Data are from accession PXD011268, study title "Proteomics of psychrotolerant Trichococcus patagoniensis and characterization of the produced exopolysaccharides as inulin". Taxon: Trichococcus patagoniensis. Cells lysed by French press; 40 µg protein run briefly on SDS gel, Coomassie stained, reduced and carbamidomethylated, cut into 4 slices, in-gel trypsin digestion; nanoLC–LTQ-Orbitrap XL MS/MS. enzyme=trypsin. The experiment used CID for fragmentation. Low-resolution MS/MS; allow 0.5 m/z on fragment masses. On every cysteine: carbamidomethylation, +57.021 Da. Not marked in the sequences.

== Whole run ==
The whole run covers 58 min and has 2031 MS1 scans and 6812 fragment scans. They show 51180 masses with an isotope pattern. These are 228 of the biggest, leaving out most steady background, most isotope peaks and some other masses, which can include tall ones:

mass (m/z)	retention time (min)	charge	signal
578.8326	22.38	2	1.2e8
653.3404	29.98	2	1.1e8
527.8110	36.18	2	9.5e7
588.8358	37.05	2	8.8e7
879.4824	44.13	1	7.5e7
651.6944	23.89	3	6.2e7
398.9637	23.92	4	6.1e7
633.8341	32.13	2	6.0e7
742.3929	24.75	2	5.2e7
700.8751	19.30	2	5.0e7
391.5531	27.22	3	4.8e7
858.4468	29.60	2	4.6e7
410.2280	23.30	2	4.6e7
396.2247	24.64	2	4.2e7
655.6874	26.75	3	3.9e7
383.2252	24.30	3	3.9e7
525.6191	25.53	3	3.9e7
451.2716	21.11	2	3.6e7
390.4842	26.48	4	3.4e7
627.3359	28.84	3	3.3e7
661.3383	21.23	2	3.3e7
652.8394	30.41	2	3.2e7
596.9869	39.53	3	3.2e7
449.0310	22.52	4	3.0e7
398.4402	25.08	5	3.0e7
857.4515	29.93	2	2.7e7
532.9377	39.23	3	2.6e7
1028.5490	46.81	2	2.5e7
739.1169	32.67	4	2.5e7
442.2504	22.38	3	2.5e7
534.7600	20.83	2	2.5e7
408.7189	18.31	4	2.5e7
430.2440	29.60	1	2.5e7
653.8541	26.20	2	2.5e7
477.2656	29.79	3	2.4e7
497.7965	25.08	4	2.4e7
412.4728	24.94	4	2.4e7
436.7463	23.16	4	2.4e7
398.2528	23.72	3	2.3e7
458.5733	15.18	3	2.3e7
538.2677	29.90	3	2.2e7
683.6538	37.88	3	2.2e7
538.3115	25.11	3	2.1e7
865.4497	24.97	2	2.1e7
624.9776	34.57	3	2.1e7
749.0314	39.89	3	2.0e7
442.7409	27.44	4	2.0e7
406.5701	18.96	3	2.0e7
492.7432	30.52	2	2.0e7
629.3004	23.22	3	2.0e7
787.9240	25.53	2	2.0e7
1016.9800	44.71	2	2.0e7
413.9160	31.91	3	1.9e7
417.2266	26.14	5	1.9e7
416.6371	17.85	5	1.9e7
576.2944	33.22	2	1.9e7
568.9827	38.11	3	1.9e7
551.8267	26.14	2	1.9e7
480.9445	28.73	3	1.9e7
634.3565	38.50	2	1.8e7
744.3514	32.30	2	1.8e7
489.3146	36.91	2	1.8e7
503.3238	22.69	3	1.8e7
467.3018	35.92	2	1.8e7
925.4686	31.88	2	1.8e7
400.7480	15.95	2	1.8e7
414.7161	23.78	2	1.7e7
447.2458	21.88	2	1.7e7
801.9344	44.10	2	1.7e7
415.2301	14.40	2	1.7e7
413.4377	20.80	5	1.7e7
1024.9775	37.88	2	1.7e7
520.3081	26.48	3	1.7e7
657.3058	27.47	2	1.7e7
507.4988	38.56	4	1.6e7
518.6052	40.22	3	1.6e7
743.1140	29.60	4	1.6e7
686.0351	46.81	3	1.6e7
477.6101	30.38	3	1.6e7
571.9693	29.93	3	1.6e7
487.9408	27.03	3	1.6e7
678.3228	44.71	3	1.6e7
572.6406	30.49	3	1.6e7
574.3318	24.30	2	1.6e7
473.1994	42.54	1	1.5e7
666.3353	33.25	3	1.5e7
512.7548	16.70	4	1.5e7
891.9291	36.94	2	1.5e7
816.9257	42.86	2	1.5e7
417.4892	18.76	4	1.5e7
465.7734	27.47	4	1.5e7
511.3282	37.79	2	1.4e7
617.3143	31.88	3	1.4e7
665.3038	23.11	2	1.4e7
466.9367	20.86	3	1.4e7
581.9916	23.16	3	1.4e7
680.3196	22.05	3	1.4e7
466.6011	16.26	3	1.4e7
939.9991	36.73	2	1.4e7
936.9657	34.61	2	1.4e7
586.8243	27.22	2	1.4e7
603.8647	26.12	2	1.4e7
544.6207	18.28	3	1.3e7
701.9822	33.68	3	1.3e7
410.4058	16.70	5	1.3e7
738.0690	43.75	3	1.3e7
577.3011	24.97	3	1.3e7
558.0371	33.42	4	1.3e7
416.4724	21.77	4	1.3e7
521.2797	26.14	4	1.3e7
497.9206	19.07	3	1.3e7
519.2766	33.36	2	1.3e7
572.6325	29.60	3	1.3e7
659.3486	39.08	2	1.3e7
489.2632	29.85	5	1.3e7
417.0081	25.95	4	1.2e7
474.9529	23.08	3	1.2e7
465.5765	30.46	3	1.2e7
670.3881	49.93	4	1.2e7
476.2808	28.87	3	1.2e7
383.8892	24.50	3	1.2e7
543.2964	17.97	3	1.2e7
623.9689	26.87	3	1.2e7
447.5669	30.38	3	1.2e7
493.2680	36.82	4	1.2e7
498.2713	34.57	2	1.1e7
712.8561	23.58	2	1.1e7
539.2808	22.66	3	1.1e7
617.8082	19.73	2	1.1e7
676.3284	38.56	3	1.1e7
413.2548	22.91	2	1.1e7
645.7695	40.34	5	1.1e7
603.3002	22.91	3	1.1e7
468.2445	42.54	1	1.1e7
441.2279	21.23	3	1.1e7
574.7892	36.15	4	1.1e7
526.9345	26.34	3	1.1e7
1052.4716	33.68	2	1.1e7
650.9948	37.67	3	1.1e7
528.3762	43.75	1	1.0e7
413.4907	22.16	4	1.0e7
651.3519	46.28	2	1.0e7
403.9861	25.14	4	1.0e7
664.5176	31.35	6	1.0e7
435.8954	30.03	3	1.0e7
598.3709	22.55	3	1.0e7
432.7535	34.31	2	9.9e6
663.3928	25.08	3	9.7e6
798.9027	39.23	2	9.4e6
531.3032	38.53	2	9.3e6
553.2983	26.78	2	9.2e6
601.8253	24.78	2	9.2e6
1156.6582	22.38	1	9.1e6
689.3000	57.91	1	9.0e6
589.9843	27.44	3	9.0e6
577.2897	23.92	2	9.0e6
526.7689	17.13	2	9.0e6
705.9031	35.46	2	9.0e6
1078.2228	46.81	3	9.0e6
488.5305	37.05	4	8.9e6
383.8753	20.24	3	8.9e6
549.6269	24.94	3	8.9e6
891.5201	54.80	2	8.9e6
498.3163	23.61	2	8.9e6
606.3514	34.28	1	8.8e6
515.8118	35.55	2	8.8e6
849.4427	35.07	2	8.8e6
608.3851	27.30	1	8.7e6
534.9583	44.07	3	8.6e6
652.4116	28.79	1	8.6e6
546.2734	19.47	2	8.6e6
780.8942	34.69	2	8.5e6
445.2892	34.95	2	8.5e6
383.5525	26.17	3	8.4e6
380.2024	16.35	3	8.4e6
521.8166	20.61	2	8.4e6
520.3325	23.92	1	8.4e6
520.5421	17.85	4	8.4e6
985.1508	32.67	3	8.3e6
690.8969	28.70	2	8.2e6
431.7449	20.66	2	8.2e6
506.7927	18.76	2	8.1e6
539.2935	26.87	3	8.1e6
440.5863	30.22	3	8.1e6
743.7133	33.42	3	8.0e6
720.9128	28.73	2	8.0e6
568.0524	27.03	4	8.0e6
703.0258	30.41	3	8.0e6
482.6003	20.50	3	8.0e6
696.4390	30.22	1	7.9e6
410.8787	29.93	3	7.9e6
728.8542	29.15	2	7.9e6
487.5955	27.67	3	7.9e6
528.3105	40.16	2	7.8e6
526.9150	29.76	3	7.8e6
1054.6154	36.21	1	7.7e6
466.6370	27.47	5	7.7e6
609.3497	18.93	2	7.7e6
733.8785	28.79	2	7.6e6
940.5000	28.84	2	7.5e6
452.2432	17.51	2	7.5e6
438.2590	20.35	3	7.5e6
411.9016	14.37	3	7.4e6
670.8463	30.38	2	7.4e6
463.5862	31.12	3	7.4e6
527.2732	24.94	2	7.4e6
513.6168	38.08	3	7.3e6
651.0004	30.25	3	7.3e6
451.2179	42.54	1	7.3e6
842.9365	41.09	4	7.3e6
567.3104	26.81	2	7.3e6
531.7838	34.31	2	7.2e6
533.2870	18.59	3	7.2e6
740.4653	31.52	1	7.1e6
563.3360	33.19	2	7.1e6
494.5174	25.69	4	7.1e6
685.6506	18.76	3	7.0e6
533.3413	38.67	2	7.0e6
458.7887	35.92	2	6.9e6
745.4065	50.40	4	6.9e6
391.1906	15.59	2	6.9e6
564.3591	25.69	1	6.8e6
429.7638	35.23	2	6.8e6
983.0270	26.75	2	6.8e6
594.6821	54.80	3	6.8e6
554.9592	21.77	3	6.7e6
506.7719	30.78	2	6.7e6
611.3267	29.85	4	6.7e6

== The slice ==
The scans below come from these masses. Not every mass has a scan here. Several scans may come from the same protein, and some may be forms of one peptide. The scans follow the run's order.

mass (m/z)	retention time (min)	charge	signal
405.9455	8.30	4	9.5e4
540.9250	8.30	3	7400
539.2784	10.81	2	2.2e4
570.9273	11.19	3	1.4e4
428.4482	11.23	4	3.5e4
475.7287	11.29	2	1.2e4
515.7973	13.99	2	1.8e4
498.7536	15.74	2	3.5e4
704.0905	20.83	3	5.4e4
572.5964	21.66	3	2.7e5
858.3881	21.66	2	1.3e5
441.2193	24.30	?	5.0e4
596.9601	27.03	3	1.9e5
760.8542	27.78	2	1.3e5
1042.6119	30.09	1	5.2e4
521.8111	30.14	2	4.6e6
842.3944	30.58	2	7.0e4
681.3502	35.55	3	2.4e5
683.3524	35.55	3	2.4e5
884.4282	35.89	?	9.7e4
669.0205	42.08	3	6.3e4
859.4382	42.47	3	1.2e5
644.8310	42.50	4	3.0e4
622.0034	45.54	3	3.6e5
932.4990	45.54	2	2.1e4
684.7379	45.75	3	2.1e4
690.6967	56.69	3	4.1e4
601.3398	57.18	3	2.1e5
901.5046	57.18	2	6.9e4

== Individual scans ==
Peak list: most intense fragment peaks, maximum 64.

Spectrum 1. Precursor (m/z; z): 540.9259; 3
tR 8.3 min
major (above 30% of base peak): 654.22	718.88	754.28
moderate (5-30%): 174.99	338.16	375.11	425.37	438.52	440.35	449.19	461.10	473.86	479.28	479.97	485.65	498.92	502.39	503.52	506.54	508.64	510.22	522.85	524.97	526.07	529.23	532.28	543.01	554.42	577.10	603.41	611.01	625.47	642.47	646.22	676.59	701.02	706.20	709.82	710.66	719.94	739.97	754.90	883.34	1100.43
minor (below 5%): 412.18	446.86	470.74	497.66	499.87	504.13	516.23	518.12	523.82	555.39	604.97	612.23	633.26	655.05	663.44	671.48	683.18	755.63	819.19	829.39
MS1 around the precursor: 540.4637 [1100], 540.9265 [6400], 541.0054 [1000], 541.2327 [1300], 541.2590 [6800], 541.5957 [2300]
Annotation: 554.42: y4, 754.28: y6 +EA, 611.01: y10(2+), 654.22: y11(2+) +S, 718.88: y12(2+) +E, 503.52: y13(3+) +A, 642.47: b12(2+), 498.92: y8(2+) or b9(2+), 625.47: y5 or b6, 555.39: y4 isotope
Suggested sequence: LAESSHNKEASEYR
ID confidence: 0.99

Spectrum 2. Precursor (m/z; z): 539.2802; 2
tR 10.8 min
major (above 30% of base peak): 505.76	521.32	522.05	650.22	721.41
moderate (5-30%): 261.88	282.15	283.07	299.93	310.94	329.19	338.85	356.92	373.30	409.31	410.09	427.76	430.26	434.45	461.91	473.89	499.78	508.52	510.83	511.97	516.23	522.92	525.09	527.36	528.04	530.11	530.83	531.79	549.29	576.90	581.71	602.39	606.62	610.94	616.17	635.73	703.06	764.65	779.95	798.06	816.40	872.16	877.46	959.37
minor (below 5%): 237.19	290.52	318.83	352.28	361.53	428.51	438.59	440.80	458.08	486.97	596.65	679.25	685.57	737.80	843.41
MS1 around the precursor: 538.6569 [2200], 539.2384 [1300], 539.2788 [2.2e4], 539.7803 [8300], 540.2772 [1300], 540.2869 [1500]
Annotation: 549.29: y5, 650.22: y6 +T, 721.41: y7 +A, 877.46: y9 +GV, 356.92: b4, 616.17: b7 +ATS, 816.40: b9 +TV, 410.09: b5-18, 329.19: a4, 530.11: p-18(2+)
Suggested sequence: EAGVATSTVSR
ID confidence: 0.99

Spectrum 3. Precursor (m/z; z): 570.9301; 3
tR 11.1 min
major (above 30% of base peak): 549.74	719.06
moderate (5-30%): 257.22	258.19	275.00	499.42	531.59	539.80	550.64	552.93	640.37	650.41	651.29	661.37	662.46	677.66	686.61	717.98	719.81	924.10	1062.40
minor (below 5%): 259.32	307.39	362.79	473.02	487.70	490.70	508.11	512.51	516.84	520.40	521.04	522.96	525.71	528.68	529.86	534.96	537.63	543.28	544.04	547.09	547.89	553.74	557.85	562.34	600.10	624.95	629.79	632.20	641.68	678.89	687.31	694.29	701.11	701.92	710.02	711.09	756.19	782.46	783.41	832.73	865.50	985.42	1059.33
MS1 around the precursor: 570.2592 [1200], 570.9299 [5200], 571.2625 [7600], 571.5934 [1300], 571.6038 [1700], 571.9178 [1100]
Annotation: 275.00: y2 +QK, 552.93: y4 +YD, 717.98: y11(2+), 531.59: b8(2+), 719.06: b11(2+) +PYD, 534.96: y4-18, 661.37: y10(2+) or b10(2+), 553.74: y4 isotope
Suggested sequence: M(+15.99)EIM(+15.99)HIHHPYDQK
ID confidence: 0.99

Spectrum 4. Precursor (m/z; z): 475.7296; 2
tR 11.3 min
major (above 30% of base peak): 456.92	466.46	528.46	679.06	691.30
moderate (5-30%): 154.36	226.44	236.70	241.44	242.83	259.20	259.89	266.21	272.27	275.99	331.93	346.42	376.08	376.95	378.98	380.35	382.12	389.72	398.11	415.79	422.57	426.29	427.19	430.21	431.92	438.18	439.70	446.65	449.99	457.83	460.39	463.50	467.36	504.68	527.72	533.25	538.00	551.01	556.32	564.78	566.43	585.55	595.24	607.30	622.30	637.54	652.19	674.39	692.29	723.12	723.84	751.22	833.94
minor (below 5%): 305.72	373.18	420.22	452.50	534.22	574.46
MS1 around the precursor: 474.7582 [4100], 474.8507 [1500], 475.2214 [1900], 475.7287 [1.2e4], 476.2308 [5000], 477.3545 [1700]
Annotation: 272.27: y2 +PR, 528.46: y5 +GAQ, 691.30: y6 +Y, 426.29: y7(2+) +C, 259.89: b2 +VC, 679.06: b6, 382.12: y3-18, 533.25: b5-18, 466.46: p-18(2+), 692.29: y6 isotope
Suggested sequence: VCYGAQPR
ID confidence: 0.98

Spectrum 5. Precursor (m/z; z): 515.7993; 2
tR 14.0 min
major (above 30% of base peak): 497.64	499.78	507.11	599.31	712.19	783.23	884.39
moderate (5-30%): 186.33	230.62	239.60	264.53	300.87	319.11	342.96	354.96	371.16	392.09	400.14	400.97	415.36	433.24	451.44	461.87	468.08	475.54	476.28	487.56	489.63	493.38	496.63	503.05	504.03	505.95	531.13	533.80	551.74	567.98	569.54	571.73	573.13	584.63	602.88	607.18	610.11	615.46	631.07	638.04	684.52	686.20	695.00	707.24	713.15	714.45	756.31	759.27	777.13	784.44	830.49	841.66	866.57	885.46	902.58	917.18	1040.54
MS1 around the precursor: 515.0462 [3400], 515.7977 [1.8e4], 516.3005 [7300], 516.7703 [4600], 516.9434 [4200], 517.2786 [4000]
Annotation: 319.11: y3 +ATK, 531.13: y5 +VI, 759.27: y7 +EV, 400.97: b3 +RDE, 499.78: b4 +V, 599.31: b5 +V, 712.19: b6 +I, 783.23: b7 +A, 884.39: b8 +T, 507.11: p-18(2+), 713.15: b6 isotope, 885.46: b8 isotope
Suggested sequence: RDEVVIATK
ID confidence: 0.99

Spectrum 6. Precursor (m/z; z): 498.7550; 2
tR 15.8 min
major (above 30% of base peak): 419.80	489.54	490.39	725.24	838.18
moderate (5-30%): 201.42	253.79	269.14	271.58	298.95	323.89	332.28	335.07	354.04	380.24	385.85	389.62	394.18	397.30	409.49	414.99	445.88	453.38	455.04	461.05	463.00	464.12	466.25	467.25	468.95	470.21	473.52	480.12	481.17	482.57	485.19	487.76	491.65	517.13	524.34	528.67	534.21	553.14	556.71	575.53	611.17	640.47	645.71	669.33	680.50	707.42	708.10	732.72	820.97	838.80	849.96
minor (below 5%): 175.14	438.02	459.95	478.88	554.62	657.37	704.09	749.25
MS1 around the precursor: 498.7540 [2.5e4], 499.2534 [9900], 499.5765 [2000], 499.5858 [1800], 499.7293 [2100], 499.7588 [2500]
Annotation: 409.49: y3 +VYK, 524.34: y4 +D, 725.24: y6 +NS, 838.18: y7 +I, 419.80: y7(2+), 707.42: y6-18, 669.33: b7-18, 489.54: p-18(2+)
Suggested sequence: GTINSDVYK
ID confidence: 0.99

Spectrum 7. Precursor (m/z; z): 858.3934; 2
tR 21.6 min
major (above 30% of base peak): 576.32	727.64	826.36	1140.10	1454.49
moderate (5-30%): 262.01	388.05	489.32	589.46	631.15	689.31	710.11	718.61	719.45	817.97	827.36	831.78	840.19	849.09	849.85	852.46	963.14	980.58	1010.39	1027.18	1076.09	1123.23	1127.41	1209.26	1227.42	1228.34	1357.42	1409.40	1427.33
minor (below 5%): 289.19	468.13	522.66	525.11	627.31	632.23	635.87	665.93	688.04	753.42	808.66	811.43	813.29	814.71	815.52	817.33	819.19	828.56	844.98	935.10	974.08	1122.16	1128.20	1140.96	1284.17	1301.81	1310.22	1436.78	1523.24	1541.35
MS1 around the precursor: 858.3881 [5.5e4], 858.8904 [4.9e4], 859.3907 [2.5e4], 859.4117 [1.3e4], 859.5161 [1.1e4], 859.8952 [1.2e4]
Annotation: 289.19: y2 +NR, 388.05: y3 +V, 489.32: y4 +T, 576.32: y5 +S, 689.31: y6 +L, 852.46: y7 +Y, 980.58: y8 +Q, 1127.41: y9 +M(+15.99), 1228.34: y10 +T, 1357.42: y11 +E, 1454.49: y12 +P, 727.64: y12(2+), 262.01: b2 +M(+15.99)N, 1027.18: b8, 1140.10: b9 +L, 1227.42: b10 +S, 1427.33: b12 +TV, 1010.39: b8-17, 1123.23: b9-17, 1209.26: b10-18, 1409.40: b12-18, 849.09: p-18(2+), 1140.96: b9 isotope
Suggested sequence: M(+15.99)NPETM(+15.99)QYLSTVNR
ID confidence: 0.99

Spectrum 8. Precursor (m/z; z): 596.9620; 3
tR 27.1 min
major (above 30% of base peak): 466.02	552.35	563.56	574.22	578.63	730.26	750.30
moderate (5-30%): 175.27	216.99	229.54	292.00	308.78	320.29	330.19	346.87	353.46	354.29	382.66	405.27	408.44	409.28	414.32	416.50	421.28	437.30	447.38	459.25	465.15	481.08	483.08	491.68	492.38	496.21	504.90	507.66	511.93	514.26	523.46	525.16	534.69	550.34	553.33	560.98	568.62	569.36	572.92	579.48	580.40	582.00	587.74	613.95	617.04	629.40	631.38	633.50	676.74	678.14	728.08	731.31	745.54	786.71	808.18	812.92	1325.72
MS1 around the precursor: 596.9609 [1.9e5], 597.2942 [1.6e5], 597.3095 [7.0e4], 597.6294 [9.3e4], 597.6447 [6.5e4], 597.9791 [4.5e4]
Annotation: none
Suggested sequence: unidentified

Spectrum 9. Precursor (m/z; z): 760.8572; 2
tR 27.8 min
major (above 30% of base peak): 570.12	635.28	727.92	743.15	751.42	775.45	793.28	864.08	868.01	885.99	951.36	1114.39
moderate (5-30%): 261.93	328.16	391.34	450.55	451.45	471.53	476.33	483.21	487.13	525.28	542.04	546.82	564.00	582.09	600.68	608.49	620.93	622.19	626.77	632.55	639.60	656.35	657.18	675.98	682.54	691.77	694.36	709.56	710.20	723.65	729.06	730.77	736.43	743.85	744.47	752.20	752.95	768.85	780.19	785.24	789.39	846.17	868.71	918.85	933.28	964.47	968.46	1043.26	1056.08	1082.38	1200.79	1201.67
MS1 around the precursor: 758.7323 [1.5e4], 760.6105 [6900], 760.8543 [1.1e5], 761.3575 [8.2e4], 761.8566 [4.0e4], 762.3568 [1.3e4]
Annotation: 261.93: y2 +SR, 391.34: y3 +E, 635.28: y5 +PF, 736.43: y6 +T, 793.28: y7 +G, 864.08: y8 +A, 951.36: y9 +S, 476.33: y9(2+), 1114.39: y10 +Y, 570.12: b5, 785.24: b8 +SAG, 710.20: b7-18, 751.42: p-18(2+)
Suggested sequence: VGYSYSAGTPFESR
ID confidence: 0.99

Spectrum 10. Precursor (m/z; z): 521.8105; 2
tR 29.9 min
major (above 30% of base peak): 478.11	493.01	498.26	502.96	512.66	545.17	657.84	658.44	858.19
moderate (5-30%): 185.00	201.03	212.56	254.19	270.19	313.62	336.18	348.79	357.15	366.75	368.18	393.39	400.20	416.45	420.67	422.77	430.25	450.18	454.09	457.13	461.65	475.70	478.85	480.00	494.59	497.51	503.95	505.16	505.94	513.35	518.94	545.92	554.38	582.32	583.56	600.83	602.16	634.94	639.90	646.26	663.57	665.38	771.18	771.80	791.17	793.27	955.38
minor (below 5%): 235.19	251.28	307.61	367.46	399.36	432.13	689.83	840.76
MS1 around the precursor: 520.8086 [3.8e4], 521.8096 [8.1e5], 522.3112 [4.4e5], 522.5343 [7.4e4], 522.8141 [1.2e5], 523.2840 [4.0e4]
Annotation: 545.17: y5, 658.44: y6 +L, 771.18: y7 +I, 858.19: y8 +S, 955.38: y9 +P, 478.11: y9(2+), 185.00: b2 +SP, 498.26: b5 +SIL, 420.67: y8-18(2+), 357.15: a4, 512.66: p-18(2+)
Suggested sequence: SPSILPSITK
ID confidence: 0.98

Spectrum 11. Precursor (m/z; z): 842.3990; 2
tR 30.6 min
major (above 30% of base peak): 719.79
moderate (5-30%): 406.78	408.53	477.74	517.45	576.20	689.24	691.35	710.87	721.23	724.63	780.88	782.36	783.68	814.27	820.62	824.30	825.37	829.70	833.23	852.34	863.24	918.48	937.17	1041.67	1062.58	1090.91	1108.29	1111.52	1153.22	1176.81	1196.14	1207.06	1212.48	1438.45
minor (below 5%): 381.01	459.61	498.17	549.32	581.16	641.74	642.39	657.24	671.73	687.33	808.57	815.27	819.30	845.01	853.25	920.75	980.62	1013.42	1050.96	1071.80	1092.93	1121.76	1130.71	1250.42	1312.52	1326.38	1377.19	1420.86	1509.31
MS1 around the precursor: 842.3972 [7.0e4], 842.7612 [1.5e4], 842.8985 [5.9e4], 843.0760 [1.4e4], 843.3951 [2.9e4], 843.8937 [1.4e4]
Compared with scan 7, this peptide measures about 31.99 Da lighter. Recurring here: scan 7's y5, y6 and y7. Moved by the same mass: scan 7's b9 to 1108.29.
Annotation: 576.20: y5, 689.24: y6 +L, 852.34: y7 +Y, 1111.52: y9 +MQ, 1212.48: y10 +T, 719.79: y12(2+) +PE, 1108.29: b9, 710.87: y12-18(2+), 814.27: b7-18, 833.23: p-18(2+), 853.25: y7 isotope
Suggested sequence: MNPETMQYLSTVNR
ID confidence: 0.99

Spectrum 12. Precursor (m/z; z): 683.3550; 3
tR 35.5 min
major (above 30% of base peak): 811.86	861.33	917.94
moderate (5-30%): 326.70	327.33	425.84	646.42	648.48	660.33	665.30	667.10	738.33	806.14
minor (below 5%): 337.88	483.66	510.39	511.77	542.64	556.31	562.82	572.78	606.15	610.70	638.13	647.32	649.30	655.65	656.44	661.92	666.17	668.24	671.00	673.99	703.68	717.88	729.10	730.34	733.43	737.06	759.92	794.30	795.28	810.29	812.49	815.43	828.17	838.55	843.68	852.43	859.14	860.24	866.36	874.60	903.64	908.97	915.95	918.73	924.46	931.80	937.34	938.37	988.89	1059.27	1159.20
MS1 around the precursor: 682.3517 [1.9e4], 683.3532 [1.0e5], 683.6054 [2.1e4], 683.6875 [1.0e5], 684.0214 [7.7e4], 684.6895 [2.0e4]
Annotation: 660.33: y12(2+), 811.86: y15(2+) +FGV, 861.33: y16(2+) +V, 917.94: y17(2+) +L, 327.33: b3 +NVL, 738.33: y14(2+) or b14(2+)
Suggested sequence: NVLVFGVDESDEAVGVSRR
ID confidence: 0.90

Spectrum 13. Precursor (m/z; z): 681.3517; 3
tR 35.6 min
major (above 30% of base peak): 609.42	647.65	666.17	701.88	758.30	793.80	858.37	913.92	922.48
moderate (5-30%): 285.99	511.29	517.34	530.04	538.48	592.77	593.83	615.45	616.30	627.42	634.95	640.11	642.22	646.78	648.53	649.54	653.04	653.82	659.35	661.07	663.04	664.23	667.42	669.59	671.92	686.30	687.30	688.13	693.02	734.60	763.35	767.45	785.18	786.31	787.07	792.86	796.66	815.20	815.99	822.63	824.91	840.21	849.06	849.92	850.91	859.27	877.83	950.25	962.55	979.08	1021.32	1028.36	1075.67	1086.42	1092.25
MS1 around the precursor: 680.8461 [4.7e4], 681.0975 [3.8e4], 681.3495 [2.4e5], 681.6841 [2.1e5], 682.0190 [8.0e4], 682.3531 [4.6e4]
Annotation: 659.35: y5, 950.25: y7 +QY, 592.77: y9(2+) +YA, 666.17: y10(2+) +F, 701.88: y11(2+) +A, 758.30: y12(2+) +I, 793.80: y13(2+) +A, 922.48: y15(2+) +QE, 647.65: y16(3+) +P, 640.11: b6, 1092.25: b10, 285.99: y2-17, 511.29: y8(2+) or b9(2+), 858.37: b8 or y14(2+), 1021.32: b9 or y8
Suggested sequence: TPQEAIAFYAQYEQVKR
ID confidence: 0.99

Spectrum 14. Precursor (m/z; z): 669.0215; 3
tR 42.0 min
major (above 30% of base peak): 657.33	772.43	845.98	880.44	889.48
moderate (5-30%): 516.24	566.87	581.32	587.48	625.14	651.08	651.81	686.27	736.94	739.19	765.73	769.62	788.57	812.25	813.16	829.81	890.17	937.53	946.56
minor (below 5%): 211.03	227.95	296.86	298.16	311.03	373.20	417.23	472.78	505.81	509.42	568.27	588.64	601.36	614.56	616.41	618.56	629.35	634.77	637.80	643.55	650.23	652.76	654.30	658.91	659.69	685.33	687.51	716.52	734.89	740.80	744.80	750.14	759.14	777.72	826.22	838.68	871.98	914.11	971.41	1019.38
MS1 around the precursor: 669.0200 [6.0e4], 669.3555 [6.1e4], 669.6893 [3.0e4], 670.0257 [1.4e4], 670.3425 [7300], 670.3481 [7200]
Annotation: 788.57: y7, 736.94: y13(2+), 772.43: y14(2+) +A, 845.98: y15(2+) +F, 889.48: y16(2+) +S, 946.56: y17(2+) +N, 880.44: y16-18(2+), 587.48: y16-18(3+), 298.16: b3-17
Suggested sequence: LNSFATNEALRGLENSLR
ID confidence: 0.99

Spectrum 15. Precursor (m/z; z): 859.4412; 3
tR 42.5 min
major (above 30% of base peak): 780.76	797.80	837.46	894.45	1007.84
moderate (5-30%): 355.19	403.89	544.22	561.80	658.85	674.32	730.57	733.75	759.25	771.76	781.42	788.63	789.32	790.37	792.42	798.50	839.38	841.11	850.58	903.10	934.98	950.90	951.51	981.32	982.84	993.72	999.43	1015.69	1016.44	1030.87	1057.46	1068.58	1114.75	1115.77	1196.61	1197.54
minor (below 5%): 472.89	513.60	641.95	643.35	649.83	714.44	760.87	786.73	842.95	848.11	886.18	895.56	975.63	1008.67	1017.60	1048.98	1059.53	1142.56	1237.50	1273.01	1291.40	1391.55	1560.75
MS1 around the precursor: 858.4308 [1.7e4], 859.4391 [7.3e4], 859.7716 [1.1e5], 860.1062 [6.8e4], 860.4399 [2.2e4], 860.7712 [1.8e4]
Annotation: 1291.40: y13, 1560.75: y16 +PDG, 780.76: y16(2+), 837.46: y17(2+) +I, 894.45: y18(2+) +N, 950.90: y19(2+) +L, 1007.84: y20(2+) +N, 1057.46: y21(2+) +V, 1196.61: y23(2+) +YD, 797.80: y23(3+), 789.32: b7, 903.10: b8 +N, 1016.44: b9 +I, 771.76: y16-18(2+), 544.22: b5-18, 759.25: b14-18(2+), 999.43: b9-17 or y20-17(2+), 1114.75: y22(2+) or b21(2+), 790.37: b7 isotope, 1017.60: b9 isotope
Suggested sequence: ALYDVNLNIPDGSYTALIGHTGSGK
ID confidence: 0.90

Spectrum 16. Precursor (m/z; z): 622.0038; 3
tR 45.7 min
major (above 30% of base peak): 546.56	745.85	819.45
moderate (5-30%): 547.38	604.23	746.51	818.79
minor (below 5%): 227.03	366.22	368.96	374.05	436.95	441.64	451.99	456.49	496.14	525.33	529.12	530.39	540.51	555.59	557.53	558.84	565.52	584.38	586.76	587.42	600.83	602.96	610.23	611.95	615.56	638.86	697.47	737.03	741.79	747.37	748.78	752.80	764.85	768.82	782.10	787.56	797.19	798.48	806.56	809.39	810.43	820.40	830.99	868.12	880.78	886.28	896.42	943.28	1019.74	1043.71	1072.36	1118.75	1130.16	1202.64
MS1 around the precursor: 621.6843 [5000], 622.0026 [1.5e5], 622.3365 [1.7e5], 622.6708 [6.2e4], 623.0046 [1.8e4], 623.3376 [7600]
Annotation: 697.47: y12(2+), 745.85: y13(2+) +P, 819.45: y14(2+) +M(+15.99), 546.56: y14(3+), 584.38: y15(3+) +L, 227.03: b2 +LL, 374.05: b3 +M(+15.99), 600.83: b10(2+), 810.43: y14-18(2+)
Suggested sequence: LLM(+15.99)PEFPVEKFVEAAK
ID confidence: 0.90

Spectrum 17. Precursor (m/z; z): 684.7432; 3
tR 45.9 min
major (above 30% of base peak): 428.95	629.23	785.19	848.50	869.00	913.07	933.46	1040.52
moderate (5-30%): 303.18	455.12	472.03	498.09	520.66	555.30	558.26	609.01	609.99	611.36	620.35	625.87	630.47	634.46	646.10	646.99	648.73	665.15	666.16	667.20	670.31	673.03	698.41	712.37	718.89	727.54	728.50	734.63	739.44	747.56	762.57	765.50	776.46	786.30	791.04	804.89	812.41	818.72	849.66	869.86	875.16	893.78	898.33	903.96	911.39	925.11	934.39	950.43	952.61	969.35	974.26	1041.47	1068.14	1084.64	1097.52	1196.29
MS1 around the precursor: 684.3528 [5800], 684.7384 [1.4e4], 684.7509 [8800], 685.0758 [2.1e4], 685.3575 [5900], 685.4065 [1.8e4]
Annotation: 303.18: y3 +VGK, 558.26: y6 +AAI, 629.23: y7 +A, 728.50: y8 +V, 785.19: y9 +G, 898.33: y10 +L, 670.31: y14(2+), 734.63: y15(2+) +K, 791.04: y16(2+) +I, 848.50: y17(2+) +D, 913.07: y18(2+) +E, 609.01: y18(3+), 472.03: b4, 634.46: b11(2+), 712.37: b13(2+) +GV, 818.72: b16(2+) +AAA, 925.11: b18(2+) +IV, 455.12: b4-17, 969.35: y11 or y19(2+), 786.30: y9 isotope
Suggested sequence: NIEDIKKLEALGVAAAIVGK
ID confidence: 0.99

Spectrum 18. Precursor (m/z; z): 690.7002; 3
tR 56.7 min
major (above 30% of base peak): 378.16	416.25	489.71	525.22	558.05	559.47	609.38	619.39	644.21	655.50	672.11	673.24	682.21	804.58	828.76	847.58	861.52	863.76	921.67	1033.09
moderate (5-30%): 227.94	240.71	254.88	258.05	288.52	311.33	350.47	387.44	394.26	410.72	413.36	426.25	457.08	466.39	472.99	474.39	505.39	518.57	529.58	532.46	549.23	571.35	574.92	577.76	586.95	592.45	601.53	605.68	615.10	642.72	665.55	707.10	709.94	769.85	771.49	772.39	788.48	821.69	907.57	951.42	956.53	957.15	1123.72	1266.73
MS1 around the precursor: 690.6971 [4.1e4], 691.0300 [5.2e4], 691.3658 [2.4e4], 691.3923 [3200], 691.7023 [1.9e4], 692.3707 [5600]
Annotation: 416.25: y4, 644.21: y6 +DI, 921.67: y16(2+), 457.08: b4, 956.53: b8, 771.49: b13(2+), 558.05: b5 or y10(2+), 863.76: y15(2+) or b15(2+)
Suggested sequence: DIDLTRLEQDVQDIAGLR
ID confidence: 0.85

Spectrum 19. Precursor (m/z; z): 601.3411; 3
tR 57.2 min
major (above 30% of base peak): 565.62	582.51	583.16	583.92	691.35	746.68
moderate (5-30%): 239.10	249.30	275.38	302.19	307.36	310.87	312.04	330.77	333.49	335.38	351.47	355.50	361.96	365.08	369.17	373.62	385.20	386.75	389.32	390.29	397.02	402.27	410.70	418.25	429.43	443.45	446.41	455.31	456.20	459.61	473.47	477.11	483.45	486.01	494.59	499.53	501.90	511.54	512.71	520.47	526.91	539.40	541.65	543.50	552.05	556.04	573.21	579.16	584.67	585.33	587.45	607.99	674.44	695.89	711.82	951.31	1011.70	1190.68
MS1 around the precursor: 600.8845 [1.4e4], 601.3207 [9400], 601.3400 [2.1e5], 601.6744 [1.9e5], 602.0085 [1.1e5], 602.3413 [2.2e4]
Annotation: 691.35: y6, 695.89: y13(2+)
Suggested sequence: QLGLPSALAFLDTLSQK
ID confidence: 0.90

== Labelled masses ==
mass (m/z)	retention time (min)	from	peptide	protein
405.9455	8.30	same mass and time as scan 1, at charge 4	LAESSHNKEASEYR	murI
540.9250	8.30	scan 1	LAESSHNKEASEYR	murI
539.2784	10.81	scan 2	EAGVATSTVSR	LacI family transcriptional regulator (A0A2T5INS2)
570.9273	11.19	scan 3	M(+15.99)EIM(+15.99)HIHHPYDQK	Riboflavin biosynthesis protein (A0A2T5ILN9)
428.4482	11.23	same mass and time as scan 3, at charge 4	M(+15.99)EIM(+15.99)HIHHPYDQK	Riboflavin biosynthesis protein (A0A2T5ILN9)
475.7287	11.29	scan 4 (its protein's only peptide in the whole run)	VCYGAQPR	Sugar phosphate isomerase/epimerase (A0A2T5ICR3) (rests on one peptide)
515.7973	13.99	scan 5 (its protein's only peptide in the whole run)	RDEVVIATK	Aryl-alcohol dehydrogenase-like predicted oxidoreductase (A0A2T5IGK0) (rests on one peptide)
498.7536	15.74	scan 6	GTINSDVYK	murI
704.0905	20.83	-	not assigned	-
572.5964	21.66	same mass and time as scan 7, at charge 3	M(+15.99)NPETM(+15.99)QYLSTVNR	Riboflavin biosynthesis protein (A0A2T5ILN9)
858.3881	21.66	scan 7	M(+15.99)NPETM(+15.99)QYLSTVNR	Riboflavin biosynthesis protein (A0A2T5ILN9)
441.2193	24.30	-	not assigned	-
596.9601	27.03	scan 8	not assigned	-
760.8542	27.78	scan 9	VGYSYSAGTPFESR	Energy-coupling factor transporter ATP-binding protein EcfA2 (A0A2T5IHF2)
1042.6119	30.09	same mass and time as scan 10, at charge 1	SPSILPSITK	Branched-chain-amino-acid aminotransferase (A0A2T5I8S7)
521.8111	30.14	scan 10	SPSILPSITK	Branched-chain-amino-acid aminotransferase (A0A2T5I8S7)
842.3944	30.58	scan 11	MNPETMQYLSTVNR	Riboflavin biosynthesis protein (A0A2T5ILN9)
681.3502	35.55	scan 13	TPQEAIAFYAQYEQVKR	hisA
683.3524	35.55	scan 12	NVLVFGVDESDEAVGVSRR	LacI family transcriptional regulator (A0A2T5IJX3)
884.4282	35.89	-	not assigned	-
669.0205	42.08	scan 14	LNSFATNEALRGLENSLR	LacI family transcriptional regulator (A0A2T5IJX3)
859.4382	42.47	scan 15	ALYDVNLNIPDGSYTALIGHTGSGK	Energy-coupling factor transporter ATP-binding protein EcfA2 (A0A2T5IHF2)
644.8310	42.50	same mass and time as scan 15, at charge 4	ALYDVNLNIPDGSYTALIGHTGSGK	Energy-coupling factor transporter ATP-binding protein EcfA2 (A0A2T5IHF2)
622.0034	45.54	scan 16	LLM(+15.99)PEFPVEKFVEAAK	Branched-chain-amino-acid aminotransferase (A0A2T5I8S7)
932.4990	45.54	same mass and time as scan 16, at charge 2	LLM(+15.99)PEFPVEKFVEAAK	Branched-chain-amino-acid aminotransferase (A0A2T5I8S7)
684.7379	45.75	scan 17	NIEDIKKLEALGVAAAIVGK	hisA
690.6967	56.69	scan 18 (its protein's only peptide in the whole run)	DIDLTRLEQDVQDIAGLR	Putative GTP pyrophosphokinase (A0A2T5IQZ2) (rests on one peptide)
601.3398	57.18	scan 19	QLGLPSALAFLDTLSQK	Energy-coupling factor transporter ATP-binding protein EcfA2 (A0A2T5IHF2)
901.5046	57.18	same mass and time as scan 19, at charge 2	QLGLPSALAFLDTLSQK	Energy-coupling factor transporter ATP-binding protein EcfA2 (A0A2T5IHF2)

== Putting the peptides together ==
- Scans 1 and 6: 2 peptides of Glutamate racemase (murI, A0A2T5IKJ9). These scans cover residues 119-127 and 224-237 of its 274 residues.
- Scans 3, 7 and 11: 2 peptides of Riboflavin biosynthesis protein (C8U37_10799, A0A2T5ILN9). These scans cover residues 1-13 and 68-81 of its 320 residues.
- Scans 9, 15 and 19: 3 peptides of Energy-coupling factor transporter ATP-binding protein EcfA2 (C8U37_1142, A0A2T5IHF2). These scans cover residues 8-46 and 244-260 of its 303 residues.
- Scans 10 and 16: 2 peptides of Branched-chain-amino-acid aminotransferase (C8U37_1301, A0A2T5I8S7). These scans cover residues 99-114 and 249-258 of its 349 residues.
- Scans 12 and 14: 2 peptides of LacI family transcriptional regulator (C8U37_11047, A0A2T5IJX3). These scans cover residues 88-105 and 195-213 of its 346 residues.
- Scans 13 and 17: 2 peptides of 1-(5-phosphoribosyl)-5-[(5-phosphoribosylamino)methylideneamino] imidazole-4-carboxamide isomerase (hisA, A0A2T5IDA0). These scans cover residues 32-48 and 203-222 of its 234 residues.